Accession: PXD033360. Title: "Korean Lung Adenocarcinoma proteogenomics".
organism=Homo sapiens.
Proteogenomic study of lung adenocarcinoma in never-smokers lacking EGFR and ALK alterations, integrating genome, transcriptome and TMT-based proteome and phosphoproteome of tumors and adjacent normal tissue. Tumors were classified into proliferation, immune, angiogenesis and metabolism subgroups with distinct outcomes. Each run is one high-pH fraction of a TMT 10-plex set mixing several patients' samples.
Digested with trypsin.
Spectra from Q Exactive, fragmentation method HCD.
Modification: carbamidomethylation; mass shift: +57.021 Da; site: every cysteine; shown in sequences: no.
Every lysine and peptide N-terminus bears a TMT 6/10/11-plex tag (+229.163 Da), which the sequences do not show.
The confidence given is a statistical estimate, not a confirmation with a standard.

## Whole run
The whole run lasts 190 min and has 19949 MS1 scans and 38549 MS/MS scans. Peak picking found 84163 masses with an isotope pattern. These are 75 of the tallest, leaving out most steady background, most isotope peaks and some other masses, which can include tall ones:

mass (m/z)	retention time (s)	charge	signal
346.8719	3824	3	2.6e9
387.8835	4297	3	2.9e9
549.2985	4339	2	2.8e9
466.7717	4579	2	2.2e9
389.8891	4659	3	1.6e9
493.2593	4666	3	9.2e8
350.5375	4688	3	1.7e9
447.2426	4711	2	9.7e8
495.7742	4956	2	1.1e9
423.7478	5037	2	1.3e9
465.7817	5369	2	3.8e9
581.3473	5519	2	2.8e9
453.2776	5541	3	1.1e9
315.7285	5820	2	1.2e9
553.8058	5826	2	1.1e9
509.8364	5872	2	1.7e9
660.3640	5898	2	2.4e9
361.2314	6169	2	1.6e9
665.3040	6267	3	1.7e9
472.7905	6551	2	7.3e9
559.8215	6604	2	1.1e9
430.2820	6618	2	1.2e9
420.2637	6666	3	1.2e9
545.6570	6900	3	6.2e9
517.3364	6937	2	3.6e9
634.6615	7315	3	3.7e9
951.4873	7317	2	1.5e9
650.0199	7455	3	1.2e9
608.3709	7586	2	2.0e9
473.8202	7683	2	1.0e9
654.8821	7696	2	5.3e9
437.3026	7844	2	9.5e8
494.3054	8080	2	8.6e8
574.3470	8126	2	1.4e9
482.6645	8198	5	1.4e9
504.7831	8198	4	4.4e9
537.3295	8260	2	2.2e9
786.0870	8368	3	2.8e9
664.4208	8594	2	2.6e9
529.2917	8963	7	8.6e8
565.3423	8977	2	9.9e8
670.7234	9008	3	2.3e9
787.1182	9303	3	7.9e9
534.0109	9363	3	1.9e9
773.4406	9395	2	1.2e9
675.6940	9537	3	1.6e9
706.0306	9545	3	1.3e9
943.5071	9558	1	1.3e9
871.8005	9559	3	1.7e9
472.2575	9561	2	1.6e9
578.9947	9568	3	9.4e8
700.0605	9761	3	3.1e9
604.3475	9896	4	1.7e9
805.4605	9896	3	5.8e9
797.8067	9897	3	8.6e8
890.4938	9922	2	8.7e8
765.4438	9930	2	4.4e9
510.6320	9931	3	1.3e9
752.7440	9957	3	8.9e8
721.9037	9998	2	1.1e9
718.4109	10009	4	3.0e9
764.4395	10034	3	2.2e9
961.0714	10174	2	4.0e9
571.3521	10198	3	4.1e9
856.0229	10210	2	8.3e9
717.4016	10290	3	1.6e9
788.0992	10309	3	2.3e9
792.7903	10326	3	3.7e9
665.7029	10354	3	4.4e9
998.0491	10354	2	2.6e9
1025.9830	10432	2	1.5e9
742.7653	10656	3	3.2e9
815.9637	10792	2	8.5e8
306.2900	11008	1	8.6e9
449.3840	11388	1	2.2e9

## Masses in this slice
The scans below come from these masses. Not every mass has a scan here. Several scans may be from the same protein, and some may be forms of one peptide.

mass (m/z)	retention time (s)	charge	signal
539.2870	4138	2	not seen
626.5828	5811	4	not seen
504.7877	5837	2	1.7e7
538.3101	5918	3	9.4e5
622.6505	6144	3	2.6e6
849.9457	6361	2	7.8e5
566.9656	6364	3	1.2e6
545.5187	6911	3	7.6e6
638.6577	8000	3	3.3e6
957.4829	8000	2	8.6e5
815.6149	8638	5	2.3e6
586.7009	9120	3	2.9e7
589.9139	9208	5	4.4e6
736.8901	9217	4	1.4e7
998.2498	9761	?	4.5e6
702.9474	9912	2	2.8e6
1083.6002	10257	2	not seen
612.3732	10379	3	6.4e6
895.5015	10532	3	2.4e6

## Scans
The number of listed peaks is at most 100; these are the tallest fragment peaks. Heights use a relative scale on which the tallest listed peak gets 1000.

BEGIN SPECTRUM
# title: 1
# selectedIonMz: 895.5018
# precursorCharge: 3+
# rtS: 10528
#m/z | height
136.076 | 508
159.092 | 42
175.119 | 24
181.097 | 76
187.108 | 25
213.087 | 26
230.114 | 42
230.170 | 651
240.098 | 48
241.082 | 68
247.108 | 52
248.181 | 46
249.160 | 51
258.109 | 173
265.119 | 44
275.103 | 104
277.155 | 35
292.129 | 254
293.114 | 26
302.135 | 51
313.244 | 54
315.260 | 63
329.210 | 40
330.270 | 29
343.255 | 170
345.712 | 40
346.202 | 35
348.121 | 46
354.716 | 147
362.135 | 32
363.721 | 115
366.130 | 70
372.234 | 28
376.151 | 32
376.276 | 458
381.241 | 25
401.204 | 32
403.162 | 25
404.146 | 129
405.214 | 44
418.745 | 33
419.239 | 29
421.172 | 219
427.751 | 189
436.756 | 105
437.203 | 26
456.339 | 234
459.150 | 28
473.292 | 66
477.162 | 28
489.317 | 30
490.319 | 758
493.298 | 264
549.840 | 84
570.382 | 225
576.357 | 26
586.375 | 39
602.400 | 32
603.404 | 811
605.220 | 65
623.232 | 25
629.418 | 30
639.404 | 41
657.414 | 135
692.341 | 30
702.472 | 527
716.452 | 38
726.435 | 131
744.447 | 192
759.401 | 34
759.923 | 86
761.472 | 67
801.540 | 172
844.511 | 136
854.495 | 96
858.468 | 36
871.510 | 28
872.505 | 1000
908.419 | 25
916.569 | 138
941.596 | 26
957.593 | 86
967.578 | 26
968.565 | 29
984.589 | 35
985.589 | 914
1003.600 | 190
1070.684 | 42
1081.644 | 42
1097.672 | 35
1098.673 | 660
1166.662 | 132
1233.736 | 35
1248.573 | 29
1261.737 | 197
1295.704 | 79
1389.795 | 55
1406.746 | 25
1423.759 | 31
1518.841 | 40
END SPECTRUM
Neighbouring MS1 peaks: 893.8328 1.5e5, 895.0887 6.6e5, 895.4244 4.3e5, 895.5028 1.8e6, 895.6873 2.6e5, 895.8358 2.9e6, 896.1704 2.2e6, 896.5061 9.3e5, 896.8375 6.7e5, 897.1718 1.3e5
Top hit: LINSSQLLYQEYSDVVLNK 0.99
Fragment ions:
376.276: y1
490.319: y2
603.404: y3
702.472: y4
801.540: y5
916.569: y6
1003.600: y7
1166.662: y8
1295.704: y9
1423.759: y10
343.255: b1
456.339: b2
570.382: b3
657.414: b4
744.447: b5
872.505: b6
985.589: b7
1098.673: b8
1261.737: b9
1389.795: b10
1518.841: b11
473.292: y2-NH3
586.375: y3-NH3
493.298: y7-H2O(2+)
1406.746: y10-NH3
639.404: b4-H2O
726.435: b5-H2O
854.495: b6-H2O
967.578: b7-H2O
968.565: b7-NH3
1081.644: b8-NH3
315.260: a1
629.418: a4
716.452: a5
844.511: a6
957.593: a7
1070.684: a8
1233.736: a9
230.114: internal QE-CO
240.098: internal QE-H2O
249.160: internal LY-CO
258.109: internal QE
265.119: internal EY-CO
275.103: internal EY-H2O
277.155: internal LY
292.129: internal YQ
293.114: internal EY
302.135: internal SDV
348.121: internal YSD-H2O
366.130: internal YSD
401.204: internal SDVV
403.162: internal YQE-H2O
405.214: internal LYQ
421.172: internal YQE
136.076: Y immonium
230.170: tag ion

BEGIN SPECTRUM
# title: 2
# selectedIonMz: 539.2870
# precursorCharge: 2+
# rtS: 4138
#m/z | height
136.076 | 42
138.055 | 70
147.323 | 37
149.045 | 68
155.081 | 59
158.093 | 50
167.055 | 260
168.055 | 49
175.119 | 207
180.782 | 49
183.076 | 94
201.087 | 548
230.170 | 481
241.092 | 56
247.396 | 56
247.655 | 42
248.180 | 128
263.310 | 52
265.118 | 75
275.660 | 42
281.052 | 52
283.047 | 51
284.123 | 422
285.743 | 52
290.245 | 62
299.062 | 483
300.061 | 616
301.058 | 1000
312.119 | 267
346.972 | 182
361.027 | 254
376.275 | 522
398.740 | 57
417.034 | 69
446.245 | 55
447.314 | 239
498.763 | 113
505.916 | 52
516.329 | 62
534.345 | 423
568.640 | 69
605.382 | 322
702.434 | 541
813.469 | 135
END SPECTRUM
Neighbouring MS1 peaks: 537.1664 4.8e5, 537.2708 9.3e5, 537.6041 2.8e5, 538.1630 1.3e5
Top hit: no peptide assigned

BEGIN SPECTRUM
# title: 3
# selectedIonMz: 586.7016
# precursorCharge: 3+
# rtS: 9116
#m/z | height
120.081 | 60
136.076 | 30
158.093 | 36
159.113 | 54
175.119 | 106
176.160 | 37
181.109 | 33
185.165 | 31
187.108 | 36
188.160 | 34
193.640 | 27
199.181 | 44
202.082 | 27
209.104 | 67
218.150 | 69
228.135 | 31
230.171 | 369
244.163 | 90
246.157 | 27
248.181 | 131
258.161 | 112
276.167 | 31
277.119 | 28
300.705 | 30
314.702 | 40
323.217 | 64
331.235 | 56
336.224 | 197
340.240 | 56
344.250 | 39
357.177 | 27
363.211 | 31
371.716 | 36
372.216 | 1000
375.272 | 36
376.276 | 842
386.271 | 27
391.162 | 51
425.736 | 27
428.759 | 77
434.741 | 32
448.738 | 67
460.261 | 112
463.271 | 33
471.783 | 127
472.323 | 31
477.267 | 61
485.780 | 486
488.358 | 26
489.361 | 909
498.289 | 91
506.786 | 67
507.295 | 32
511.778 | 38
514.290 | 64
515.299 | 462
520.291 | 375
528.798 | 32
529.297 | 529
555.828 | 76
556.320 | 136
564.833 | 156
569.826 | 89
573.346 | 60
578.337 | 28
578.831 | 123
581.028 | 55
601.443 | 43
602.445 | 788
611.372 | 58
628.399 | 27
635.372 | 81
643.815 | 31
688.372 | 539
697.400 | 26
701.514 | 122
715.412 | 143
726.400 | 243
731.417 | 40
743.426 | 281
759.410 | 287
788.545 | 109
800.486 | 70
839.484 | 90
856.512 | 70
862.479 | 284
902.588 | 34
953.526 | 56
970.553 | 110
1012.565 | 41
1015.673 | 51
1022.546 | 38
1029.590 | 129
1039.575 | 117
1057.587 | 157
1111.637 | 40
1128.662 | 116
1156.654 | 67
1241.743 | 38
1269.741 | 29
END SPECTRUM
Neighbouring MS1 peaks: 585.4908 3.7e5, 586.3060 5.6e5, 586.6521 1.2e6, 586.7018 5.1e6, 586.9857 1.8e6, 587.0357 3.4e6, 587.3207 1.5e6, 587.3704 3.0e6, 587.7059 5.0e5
Top hit: RELDLNSVLLK 0.99
Fragment ions:
376.276: y1
489.361: y2
602.445: y3
701.514: y4
788.545: y5
902.588: y6
1015.673: y7
386.271: b1
193.640: b1(2+)
258.161: b2(2+)
628.399: b3
314.702: b3(2+)
743.426: b4
372.216: b4(2+)
856.512: b5
428.759: b5(2+)
970.553: b6
485.780: b6(2+)
1057.587: b7
529.297: b7(2+)
1156.654: b8
578.831: b8(2+)
1269.741: b9
635.372: b9(2+)
498.289: b2-NH3
611.372: b3-NH3
726.400: b4-NH3
363.211: b4-H2O(2+)
839.484: b5-NH3
953.526: b6-NH3
477.267: b6-NH3(2+)
1039.575: b7-H2O
520.291: b7-H2O(2+)
569.826: b8-H2O(2+)
1029.590: a7
1128.662: a8
1241.743: a9
581.028: prec-NH3(3+)
159.113: internal SV-CO
187.108: internal SV
202.082: internal NS
228.135: internal LN
230.171: tag ion

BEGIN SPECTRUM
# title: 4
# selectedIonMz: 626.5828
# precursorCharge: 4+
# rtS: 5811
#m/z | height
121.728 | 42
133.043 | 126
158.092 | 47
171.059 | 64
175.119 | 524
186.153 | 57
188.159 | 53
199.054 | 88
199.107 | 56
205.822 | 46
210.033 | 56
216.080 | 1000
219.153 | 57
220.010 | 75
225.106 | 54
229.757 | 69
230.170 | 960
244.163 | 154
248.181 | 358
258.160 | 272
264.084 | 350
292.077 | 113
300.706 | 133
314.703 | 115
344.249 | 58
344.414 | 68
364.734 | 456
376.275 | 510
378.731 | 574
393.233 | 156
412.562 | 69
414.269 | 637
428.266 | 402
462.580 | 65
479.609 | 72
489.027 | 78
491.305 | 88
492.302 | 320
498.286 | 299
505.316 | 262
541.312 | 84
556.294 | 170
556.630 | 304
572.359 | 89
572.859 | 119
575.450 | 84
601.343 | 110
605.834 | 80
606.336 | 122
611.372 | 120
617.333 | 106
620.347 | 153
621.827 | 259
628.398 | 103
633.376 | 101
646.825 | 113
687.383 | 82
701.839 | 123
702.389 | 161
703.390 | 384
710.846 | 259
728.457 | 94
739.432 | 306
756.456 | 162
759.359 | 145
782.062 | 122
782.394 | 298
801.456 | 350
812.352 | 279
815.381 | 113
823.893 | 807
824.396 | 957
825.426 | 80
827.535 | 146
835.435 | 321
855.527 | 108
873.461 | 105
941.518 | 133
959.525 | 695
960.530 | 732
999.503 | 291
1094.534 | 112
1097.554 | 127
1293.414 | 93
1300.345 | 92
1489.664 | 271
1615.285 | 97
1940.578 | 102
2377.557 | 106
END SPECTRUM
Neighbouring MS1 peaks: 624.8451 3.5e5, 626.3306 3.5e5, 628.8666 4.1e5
Top hit: RELQVPEENRADSQDEK picked at isotope +2 0.99
Fragment ions:
376.275: y1
505.316: y2
620.347: y3
835.435: y5
710.846: y10(2+)
823.893: y12(2+)
258.160: b2(2+)
628.398: b3
314.703: b3(2+)
756.456: b4
378.731: b4(2+)
855.527: b5
428.266: b5(2+)
541.312: b7(2+)
605.834: b8(2+)
556.294: b12(3+)
701.839: y10-H2O(2+)
815.381: y12-NH3(2+)
498.286: b2-NH3
611.372: b3-NH3
739.432: b4-NH3
825.426: b12-NH3(2+)
728.457: a4
827.535: a5
621.827: prec-NH3(4+)
230.170: tag ion
556.630: b12(3+) 13C
606.336: b8(2+) 13C
824.396: y12(2+) 13C

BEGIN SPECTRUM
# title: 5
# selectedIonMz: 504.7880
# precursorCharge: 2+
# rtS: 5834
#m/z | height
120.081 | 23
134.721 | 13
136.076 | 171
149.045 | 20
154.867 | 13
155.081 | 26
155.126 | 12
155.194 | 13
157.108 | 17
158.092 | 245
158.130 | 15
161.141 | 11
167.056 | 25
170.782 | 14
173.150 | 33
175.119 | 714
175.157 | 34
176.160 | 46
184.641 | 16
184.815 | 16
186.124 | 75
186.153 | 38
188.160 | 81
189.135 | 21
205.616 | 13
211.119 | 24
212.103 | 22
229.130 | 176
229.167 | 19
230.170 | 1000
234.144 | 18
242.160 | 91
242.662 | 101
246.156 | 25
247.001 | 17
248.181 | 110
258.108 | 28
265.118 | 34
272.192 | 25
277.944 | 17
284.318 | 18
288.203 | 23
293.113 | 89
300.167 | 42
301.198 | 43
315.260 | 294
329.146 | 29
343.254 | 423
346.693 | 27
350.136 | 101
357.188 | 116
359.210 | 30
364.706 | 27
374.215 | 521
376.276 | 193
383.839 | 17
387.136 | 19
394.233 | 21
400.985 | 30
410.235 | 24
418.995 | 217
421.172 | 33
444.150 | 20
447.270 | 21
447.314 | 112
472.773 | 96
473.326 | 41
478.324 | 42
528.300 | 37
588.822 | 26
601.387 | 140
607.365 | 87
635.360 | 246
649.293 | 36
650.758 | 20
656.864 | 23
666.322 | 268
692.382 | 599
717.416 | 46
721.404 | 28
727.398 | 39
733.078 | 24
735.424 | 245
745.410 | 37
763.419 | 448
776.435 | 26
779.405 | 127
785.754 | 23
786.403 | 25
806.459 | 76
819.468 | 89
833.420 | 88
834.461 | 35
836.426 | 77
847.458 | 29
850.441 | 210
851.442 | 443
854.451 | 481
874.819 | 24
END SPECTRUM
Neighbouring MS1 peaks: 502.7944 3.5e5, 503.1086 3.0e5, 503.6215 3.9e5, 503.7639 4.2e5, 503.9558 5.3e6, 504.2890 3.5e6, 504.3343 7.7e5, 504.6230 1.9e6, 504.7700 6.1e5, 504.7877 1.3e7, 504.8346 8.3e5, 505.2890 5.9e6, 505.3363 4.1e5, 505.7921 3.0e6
Top hit: IYEGAAR 0.90
Fragment ions:
175.119: y1
246.156: y2
374.215: y4
666.322: y6
343.254: b1
635.360: b3
692.382: b4
763.419: b5
834.461: b6
157.108: y1-H2O
158.092: y1-NH3
229.130: y2-NH3
300.167: y3-NH3
357.188: y4-NH3
649.293: y6-NH3
745.410: b5-H2O
315.260: a1
478.324: a2
607.365: a3
735.424: a5
806.459: a6
258.108: internal EGA
265.118: internal YE-CO
293.113: internal YE
329.146: internal EGAA
350.136: internal YEG
421.172: internal YEGA
136.076: Y immonium
230.170: tag ion

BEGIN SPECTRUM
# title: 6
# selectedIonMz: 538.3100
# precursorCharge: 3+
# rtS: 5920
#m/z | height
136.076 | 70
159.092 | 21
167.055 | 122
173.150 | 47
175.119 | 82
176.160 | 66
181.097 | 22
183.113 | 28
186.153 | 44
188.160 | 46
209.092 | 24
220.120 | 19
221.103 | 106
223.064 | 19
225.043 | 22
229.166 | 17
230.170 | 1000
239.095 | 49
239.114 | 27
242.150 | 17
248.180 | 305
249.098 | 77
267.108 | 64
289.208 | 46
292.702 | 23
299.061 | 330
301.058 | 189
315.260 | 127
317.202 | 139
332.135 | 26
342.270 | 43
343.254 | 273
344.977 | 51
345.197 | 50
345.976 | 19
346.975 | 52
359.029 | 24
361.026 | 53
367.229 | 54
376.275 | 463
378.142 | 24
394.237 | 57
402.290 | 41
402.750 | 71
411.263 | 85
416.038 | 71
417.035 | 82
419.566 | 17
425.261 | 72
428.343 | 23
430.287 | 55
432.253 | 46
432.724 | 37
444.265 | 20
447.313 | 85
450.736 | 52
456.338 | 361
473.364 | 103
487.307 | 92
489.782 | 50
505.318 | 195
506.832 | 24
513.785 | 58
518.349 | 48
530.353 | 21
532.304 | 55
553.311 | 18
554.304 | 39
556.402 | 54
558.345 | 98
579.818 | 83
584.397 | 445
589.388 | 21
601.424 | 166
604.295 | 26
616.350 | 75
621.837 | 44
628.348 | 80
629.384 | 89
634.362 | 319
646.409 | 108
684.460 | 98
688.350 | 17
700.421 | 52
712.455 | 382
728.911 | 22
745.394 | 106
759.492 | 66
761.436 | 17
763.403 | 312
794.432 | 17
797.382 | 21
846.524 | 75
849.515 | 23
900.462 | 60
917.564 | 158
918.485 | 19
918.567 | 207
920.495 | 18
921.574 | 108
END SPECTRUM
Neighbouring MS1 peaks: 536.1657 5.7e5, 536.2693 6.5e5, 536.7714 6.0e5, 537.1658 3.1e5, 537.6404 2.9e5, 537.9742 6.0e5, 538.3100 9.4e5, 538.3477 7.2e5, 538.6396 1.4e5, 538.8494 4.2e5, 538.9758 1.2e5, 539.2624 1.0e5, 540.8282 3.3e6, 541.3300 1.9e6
Top hit: ILQQHEEEK picked at isotope +1 0.99
Fragment ions:
376.275: y1
505.318: y2
634.362: y3
763.403: y4
900.462: y5
450.736: y5(2+)
343.254: b1
456.338: b2
584.397: b3
712.455: b4
849.515: b5
425.261: b5(2+)
489.782: b6(2+)
554.304: b7(2+)
487.307: y2-H2O
616.350: y3-H2O
745.394: y4-H2O
315.260: a1
428.343: a2
556.402: a3
684.460: a4
532.304: prec-NH3(3+)
230.170: tag ion

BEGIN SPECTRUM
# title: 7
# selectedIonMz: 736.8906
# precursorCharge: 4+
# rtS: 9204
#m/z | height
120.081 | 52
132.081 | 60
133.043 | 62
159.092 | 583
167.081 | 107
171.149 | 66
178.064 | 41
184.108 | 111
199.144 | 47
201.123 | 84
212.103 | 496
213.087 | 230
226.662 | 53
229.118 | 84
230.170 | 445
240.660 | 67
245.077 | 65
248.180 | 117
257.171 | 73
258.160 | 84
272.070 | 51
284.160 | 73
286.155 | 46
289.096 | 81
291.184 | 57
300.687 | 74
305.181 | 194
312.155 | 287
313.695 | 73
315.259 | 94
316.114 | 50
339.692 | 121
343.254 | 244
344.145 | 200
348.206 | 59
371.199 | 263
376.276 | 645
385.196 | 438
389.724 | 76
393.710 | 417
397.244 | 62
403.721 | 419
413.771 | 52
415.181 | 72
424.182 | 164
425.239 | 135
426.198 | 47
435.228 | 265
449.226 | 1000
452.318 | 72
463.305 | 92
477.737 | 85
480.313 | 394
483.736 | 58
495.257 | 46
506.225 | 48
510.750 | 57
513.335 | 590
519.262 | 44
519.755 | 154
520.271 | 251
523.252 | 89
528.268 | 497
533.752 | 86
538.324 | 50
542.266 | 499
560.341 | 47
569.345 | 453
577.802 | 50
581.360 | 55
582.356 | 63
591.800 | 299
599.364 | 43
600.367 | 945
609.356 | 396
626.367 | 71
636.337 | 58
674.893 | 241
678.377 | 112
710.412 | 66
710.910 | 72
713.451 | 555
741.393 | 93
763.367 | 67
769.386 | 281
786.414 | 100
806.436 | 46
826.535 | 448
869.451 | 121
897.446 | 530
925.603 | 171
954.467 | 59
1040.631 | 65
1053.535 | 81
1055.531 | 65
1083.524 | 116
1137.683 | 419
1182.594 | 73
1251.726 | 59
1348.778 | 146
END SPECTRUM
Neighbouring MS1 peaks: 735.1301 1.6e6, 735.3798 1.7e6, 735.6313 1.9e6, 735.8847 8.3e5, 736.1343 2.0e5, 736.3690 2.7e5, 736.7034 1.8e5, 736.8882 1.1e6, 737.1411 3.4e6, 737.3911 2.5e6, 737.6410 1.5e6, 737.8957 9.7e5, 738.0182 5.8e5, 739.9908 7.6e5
Top hit: IHECQWVVEDAPNPDVLLSHK 0.99
Fragment ions:
376.276: y1
513.335: y2
257.171: y2(2+)
600.367: y3
300.687: y3(2+)
713.451: y4
826.535: y5
413.771: y5(2+)
925.603: y6
463.305: y6(2+)
1040.631: y7
1137.683: y8
569.345: y8(2+)
1251.726: y9
626.367: y9(2+)
1348.778: y10
674.893: y10(2+)
710.412: y11(2+)
343.254: b1
480.313: b2
240.660: b2(2+)
609.356: b3
305.181: b3(2+)
769.386: b4
385.196: b4(2+)
897.446: b5
449.226: b5(2+)
1083.524: b6
542.266: b6(2+)
1182.594: b7
591.800: b7(2+)
763.367: b10(2+)
582.356: y3-H2O
560.341: y8-H2O(2+)
533.752: b6-NH3(2+)
315.259: a1
452.318: a2
581.360: a3
741.393: a4
869.451: a5
1055.531: a6
171.149: internal VV-CO
184.108: internal PN-CO
199.144: internal VV
201.123: internal LS
212.103: internal PN
213.087: internal PD
229.118: internal VE
245.077: internal ED
258.160: internal WV-CO
286.155: internal WV
289.096: internal CQ
312.155: internal PDV
316.114: internal EDA
344.145: internal VED
415.181: internal VEDA
424.182: internal PNPD
425.239: internal PDVL
426.198: internal NPDV
523.252: internal PNPDV
538.324: internal PDVLL
636.337: internal PNPDVL
133.043: C(cam) immonium
159.092: W immonium
230.170: tag ion
710.910: y11(2+) 13C

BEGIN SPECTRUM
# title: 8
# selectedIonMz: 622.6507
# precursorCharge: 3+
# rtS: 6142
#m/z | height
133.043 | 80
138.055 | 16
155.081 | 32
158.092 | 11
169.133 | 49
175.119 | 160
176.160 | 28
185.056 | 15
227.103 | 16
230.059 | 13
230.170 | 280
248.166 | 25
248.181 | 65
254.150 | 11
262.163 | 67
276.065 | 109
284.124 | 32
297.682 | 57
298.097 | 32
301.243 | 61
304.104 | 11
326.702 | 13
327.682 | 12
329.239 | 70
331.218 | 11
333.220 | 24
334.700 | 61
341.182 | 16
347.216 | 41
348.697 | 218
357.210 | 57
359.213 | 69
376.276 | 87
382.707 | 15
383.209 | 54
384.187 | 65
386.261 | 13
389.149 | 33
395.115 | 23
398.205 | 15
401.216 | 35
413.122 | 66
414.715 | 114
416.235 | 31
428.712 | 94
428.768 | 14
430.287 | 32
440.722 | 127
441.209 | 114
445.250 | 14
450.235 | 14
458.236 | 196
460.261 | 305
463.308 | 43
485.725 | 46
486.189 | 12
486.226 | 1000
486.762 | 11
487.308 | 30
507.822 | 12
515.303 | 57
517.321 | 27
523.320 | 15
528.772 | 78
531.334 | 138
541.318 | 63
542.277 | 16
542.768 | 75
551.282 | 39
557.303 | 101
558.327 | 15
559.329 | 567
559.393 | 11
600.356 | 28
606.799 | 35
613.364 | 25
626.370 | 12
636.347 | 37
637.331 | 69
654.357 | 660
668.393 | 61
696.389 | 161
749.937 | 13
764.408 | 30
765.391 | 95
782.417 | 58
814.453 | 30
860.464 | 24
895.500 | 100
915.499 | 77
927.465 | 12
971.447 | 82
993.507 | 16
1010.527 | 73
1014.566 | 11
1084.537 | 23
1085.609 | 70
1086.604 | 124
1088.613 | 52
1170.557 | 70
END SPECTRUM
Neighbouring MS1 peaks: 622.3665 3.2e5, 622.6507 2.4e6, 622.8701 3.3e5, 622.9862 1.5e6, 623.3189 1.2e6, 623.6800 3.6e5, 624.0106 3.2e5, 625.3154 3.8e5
Top hit: ETVHCDLQPVGPER 0.99
Fragment ions:
175.119: y1
401.216: y3
458.236: y4
557.303: y5
654.357: y6
327.682: y6(2+)
782.417: y7
895.500: y8
1010.527: y9
1170.557: y10
359.213: b1
460.261: b2
559.329: b3
696.389: b4
348.697: b4(2+)
428.712: b5(2+)
971.447: b6
486.226: b6(2+)
1084.537: b7
542.768: b7(2+)
606.799: b8(2+)
158.092: y1-NH3
384.187: y3-NH3
441.209: y4-NH3
636.347: y6-H2O
637.331: y6-NH3
764.408: y7-H2O
765.391: y7-NH3
382.707: y7-H2O(2+)
993.507: y9-NH3
541.318: b3-H2O
331.218: a1
531.334: a3
668.393: a4
155.081: internal GP
227.103: internal PE
254.150: internal PVG
276.065: internal CD
284.124: internal GPE
298.097: internal HC
389.149: internal CDL
413.122: internal HCD
133.043: C(cam) immonium
230.170: tag ion

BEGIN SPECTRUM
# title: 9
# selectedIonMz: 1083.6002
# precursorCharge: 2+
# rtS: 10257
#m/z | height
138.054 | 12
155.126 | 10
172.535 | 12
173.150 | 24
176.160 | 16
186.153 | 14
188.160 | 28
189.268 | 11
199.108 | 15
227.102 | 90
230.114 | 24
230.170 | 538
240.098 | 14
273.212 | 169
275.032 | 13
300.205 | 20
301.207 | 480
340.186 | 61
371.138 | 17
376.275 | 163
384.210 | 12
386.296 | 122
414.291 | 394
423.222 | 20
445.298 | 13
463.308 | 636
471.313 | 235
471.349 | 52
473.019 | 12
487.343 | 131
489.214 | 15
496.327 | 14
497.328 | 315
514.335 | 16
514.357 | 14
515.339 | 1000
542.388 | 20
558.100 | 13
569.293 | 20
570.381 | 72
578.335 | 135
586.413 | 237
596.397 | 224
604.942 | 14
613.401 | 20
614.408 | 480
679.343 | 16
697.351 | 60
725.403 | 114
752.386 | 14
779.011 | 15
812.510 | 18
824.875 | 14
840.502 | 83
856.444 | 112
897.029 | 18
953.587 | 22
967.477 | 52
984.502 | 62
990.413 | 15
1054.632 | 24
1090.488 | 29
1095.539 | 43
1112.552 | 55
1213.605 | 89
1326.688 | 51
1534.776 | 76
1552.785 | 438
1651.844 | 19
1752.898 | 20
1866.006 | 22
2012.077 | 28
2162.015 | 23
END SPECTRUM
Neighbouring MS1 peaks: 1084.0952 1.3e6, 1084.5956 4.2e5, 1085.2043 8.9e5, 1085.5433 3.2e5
Top hit: ALTVPELTQQMFDSK 0.99
Fragment ions:
376.275: y1
463.308: y2
578.335: y3
725.403: y4
856.444: y5
984.502: y6
1112.552: y7
1213.605: y8
1326.688: y9
1552.785: y11
1651.844: y12
1752.898: y13
301.207: b1
414.291: b2
515.339: b3
614.408: b4
840.502: b6
953.587: b7
1054.632: b8
445.298: y2-H2O
967.477: y6-NH3
1095.539: y7-NH3
1534.776: y11-H2O
497.328: b3-H2O
596.397: b4-H2O
273.212: a1
386.296: a2
487.343: a3
586.413: a4
812.510: a6
199.108: internal PE-CO
227.102: internal PE
230.114: internal TQ
340.186: internal PEL
489.214: internal TQQM
569.293: internal PELTQ
697.351: internal PELTQQ
230.170: tag ion

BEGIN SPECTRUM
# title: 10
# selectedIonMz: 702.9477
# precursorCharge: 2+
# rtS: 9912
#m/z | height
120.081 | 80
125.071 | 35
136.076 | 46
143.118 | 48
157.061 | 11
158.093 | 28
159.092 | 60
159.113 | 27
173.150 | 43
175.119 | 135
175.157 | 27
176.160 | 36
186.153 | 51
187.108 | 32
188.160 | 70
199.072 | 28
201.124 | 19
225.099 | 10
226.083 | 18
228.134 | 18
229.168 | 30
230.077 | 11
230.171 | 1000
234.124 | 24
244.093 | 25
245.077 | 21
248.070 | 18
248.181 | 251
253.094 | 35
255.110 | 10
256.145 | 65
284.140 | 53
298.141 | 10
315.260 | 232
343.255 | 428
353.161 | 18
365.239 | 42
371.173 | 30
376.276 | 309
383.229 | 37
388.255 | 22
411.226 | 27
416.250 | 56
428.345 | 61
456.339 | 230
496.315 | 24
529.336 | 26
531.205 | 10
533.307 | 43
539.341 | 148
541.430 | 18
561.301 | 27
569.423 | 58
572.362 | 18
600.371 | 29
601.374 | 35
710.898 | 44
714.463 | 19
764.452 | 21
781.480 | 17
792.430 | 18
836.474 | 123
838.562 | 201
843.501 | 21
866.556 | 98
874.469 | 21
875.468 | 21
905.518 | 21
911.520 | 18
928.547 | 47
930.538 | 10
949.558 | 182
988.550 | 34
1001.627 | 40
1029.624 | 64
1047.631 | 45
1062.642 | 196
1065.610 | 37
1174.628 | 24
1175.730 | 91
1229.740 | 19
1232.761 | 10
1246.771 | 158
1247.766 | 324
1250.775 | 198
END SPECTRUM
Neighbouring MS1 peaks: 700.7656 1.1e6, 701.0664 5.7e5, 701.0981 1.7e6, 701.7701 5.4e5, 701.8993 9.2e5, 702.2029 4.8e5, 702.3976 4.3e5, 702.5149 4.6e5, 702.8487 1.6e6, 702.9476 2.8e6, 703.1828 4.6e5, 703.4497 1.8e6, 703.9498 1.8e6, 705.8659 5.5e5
Top hit: LILMETVK 0.60; or something else 0.40
Fragment ions:
376.276: y1
836.474: y5
949.558: y6
1062.642: y7
343.255: b1
456.339: b2
569.423: b3
1029.624: b7
315.260: a1
428.345: a2
541.430: a3
1001.627: a7
230.171: tag ion

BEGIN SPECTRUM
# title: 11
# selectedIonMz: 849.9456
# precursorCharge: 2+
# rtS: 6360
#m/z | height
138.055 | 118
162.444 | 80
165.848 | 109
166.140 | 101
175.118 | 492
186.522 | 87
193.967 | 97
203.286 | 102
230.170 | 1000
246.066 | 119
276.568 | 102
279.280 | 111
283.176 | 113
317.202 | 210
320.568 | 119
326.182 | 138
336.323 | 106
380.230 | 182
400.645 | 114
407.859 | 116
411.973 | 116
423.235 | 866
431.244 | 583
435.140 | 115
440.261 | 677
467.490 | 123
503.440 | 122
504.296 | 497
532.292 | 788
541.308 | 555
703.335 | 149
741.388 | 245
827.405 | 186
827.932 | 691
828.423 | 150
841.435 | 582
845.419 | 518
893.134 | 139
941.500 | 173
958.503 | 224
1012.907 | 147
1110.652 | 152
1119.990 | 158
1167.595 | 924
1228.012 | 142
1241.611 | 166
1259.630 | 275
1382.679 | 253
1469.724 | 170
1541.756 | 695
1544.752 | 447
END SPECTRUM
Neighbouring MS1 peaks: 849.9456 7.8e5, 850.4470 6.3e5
Top hit: SNTPESIAETPPAR 0.99
Fragment ions:
175.118: y1
440.261: y4
541.308: y5
741.388: y7
941.500: y9
1167.595: y11
1382.679: y13
317.202: b1
431.244: b2
532.292: b3
845.419: b6
958.503: b7
1259.630: b10
326.182: y3-NH3
423.235: y4-NH3
827.405: b6-H2O
1241.611: b10-H2O
504.296: a3
841.435: prec-NH3(2+)
230.170: tag ion

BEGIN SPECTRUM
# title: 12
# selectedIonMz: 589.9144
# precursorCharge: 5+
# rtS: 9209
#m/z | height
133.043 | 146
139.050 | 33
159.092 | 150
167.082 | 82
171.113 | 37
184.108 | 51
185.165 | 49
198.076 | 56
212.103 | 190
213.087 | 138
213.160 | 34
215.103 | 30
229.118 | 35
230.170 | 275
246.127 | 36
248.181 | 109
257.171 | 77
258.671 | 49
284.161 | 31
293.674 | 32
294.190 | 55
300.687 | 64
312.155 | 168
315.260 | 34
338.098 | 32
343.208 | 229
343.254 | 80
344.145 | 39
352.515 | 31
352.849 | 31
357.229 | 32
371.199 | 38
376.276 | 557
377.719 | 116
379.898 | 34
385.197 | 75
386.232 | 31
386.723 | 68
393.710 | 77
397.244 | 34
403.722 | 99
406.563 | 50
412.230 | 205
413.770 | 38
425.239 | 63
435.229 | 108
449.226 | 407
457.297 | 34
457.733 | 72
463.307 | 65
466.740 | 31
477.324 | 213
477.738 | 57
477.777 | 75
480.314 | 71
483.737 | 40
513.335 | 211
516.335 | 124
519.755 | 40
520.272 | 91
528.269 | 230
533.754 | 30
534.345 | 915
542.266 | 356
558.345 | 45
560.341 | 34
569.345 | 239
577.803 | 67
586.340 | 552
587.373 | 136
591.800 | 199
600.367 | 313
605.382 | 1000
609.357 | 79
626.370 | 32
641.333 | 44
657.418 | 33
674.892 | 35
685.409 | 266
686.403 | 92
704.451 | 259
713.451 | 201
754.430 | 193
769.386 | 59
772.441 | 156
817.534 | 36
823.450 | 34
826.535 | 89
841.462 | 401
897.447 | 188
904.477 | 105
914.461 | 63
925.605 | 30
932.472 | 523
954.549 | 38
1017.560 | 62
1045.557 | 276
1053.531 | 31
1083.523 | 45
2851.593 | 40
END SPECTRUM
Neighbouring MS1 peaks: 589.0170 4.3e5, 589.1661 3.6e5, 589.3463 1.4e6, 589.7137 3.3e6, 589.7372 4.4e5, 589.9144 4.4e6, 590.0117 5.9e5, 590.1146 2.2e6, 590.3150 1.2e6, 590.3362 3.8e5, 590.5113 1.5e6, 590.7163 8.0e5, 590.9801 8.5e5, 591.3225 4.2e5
Top hit: IHECQWVVEDAPNPDVLLSHK picked at isotope +1 0.99
Fragment ions:
376.276: y1
513.335: y2
257.171: y2(2+)
600.367: y3
300.687: y3(2+)
713.451: y4
357.229: y4(2+)
826.535: y5
413.770: y5(2+)
925.605: y6
463.307: y6(2+)
569.345: y8(2+)
379.898: y8(3+)
626.370: y9(2+)
674.892: y10(2+)
343.254: b1
480.314: b2
609.357: b3
769.386: b4
385.197: b4(2+)
897.447: b5
449.226: b5(2+)
1083.523: b6
542.266: b6(2+)
591.800: b7(2+)
641.333: b8(2+)
560.341: y8-H2O(2+)
533.754: b6-NH3(2+)
315.260: a1
312.155: internal PDV
344.145: internal VED
425.239: internal PDVL
133.043: C(cam) immonium
159.092: W immonium
230.170: tag ion

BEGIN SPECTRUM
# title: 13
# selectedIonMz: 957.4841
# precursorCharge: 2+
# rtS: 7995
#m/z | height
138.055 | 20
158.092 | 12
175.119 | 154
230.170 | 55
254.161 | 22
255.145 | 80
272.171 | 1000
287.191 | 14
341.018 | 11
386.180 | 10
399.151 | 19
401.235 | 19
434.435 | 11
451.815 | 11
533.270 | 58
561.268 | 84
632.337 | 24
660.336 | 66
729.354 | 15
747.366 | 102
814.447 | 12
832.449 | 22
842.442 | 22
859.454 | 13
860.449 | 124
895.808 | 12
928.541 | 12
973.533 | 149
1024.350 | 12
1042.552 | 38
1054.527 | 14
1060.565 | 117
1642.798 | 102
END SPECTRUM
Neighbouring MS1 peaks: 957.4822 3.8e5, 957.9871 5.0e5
Top hit: GNCVSLLSPSPEGDPR 0.99
Fragment ions:
175.119: y1
272.171: y2
287.191: b1
401.235: b2
561.268: b3
660.336: b4
747.366: b5
860.449: b6
973.533: b7
1060.565: b8
1642.798: b14
158.092: y1-NH3
254.161: y2-H2O
255.145: y2-NH3
729.354: b5-H2O
842.442: b6-H2O
1042.552: b8-H2O
533.270: a3
632.337: a4
832.449: a6
399.151: internal PEGD
230.170: tag ion

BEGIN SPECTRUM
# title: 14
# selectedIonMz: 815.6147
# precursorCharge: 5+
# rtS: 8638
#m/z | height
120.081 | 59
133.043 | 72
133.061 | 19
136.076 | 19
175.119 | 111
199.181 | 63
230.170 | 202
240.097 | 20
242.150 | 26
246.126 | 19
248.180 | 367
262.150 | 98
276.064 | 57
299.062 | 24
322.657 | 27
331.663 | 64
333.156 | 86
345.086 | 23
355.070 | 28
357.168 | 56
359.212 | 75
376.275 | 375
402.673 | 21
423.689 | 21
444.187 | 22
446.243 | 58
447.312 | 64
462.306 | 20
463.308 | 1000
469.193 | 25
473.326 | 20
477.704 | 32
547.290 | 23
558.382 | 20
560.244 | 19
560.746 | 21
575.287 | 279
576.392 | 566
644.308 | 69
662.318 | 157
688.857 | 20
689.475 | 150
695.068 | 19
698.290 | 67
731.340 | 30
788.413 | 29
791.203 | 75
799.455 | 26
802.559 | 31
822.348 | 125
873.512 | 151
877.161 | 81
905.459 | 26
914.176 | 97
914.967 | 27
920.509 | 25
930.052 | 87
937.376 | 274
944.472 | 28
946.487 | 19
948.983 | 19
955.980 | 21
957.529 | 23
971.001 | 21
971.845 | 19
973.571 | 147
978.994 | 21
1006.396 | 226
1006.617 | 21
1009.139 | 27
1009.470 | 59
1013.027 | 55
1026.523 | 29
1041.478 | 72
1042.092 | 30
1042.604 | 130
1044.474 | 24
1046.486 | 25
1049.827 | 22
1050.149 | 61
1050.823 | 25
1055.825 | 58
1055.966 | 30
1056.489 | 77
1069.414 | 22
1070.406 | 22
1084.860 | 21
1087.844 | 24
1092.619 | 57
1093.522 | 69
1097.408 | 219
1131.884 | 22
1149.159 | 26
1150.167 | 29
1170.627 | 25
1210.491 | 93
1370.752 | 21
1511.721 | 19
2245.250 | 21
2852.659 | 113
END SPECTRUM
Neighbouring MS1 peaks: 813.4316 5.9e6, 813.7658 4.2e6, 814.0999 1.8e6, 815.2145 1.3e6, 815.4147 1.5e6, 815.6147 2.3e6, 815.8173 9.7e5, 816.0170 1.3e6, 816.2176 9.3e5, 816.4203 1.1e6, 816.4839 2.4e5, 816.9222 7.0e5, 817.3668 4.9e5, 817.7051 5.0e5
Top hit: ESESCDCLQGFQLTHSLGGGTGSGM(ox)GTLLISKIR picked at isotope +3 0.90
Fragment ions:
175.119: y1
359.212: b1
446.243: b2
575.287: b3
662.318: b4
822.348: b5
937.376: b6
1097.408: b7
1210.491: b8
644.308: b4-H2O
547.290: a3
1069.414: a7
120.081: F immonium
133.043: C(cam) immonium
230.170: tag ion

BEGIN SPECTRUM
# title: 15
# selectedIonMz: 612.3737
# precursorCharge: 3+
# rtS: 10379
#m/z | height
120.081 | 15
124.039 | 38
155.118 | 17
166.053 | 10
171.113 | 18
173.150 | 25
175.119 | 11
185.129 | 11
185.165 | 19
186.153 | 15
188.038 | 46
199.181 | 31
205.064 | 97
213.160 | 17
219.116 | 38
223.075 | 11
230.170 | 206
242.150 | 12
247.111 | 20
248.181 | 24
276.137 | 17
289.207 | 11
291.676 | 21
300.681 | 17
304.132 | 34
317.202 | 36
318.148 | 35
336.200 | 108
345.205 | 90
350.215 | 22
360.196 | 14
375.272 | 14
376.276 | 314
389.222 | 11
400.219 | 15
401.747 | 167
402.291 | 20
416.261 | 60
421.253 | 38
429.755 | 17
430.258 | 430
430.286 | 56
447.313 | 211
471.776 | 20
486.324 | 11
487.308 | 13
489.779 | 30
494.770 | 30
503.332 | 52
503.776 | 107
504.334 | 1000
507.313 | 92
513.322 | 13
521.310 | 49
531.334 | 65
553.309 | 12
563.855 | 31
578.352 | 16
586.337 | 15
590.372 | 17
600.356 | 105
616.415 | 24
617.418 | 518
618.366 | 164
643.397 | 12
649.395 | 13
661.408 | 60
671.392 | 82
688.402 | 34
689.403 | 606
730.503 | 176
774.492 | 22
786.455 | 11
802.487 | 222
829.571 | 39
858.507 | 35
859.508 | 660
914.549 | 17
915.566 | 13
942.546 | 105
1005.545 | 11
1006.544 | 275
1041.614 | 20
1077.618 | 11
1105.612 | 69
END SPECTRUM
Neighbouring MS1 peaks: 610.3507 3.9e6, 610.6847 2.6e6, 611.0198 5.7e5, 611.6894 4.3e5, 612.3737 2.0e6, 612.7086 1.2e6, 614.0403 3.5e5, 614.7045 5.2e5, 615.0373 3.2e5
Top hit: no reliable match

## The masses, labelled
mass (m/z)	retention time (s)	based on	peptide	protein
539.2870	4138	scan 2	unlabelled	-
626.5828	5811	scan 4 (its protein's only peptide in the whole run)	RELQVPEENRADSQDEK picked at isotope +2	ARHGEF5 (or a close relative) (rests on one peptide)
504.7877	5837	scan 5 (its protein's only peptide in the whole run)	IYEGAAR	COMMD2 (rests on one peptide)
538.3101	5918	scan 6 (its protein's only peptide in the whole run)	ILQQHEEEK picked at isotope +1	CCDC69 (rests on one peptide)
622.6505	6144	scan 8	ETVHCDLQPVGPER	ENG
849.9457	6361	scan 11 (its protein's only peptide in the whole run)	SNTPESIAETPPAR	IRS2 (rests on one peptide)
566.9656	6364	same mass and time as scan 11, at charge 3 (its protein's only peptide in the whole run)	SNTPESIAETPPAR	IRS2 (rests on one peptide)
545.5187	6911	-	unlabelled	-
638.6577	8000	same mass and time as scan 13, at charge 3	GNCVSLLSPSPEGDPR	ENG
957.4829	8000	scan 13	GNCVSLLSPSPEGDPR	ENG
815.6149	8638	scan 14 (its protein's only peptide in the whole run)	ESESCDCLQGFQLTHSLGGGTGSGM(ox)GTLLISKIR picked at isotope +3	TUBB2B (or a close relative) (rests on one peptide)
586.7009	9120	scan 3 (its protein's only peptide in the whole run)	RELDLNSVLLK	RNASET2 (rests on one peptide)
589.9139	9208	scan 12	IHECQWVVEDAPNPDVLLSHK picked at isotope +1	NIBAN1
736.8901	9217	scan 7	IHECQWVVEDAPNPDVLLSHK	NIBAN1
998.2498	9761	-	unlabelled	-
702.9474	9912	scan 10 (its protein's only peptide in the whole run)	LILMETVK (uncertain)	CCDC69, if the peptide is right (rests on one peptide)
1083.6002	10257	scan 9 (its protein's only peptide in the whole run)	ALTVPELTQQMFDSK	TUBB2B (or a close relative) (rests on one peptide)
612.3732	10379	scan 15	unlabelled	-
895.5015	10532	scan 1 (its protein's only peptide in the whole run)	LINSSQLLYQEYSDVVLNK	ARHGEF5 (rests on one peptide)

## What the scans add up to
- Scans 1 and 4: 2 peptides of Rho guanine nucleotide exchange factor 5 (ARHGEF5, Q12774). These scans cover residues 328-344 and 1089-1107 of its 1597 residues. 1 of the peptides could also come from a close relative.
- Scans 8 and 13: 2 peptides of Endoglin (ENG, P17813). These scans cover residues 26-39 and 514-529 of its 658 residues.
- Scans 9 and 14: 2 peptides of Tubulin beta-2B chain (TUBB2B, Q9BVA1). These scans cover residues 123-156 and 283-297 of its 445 residues. Each could also come from a close relative.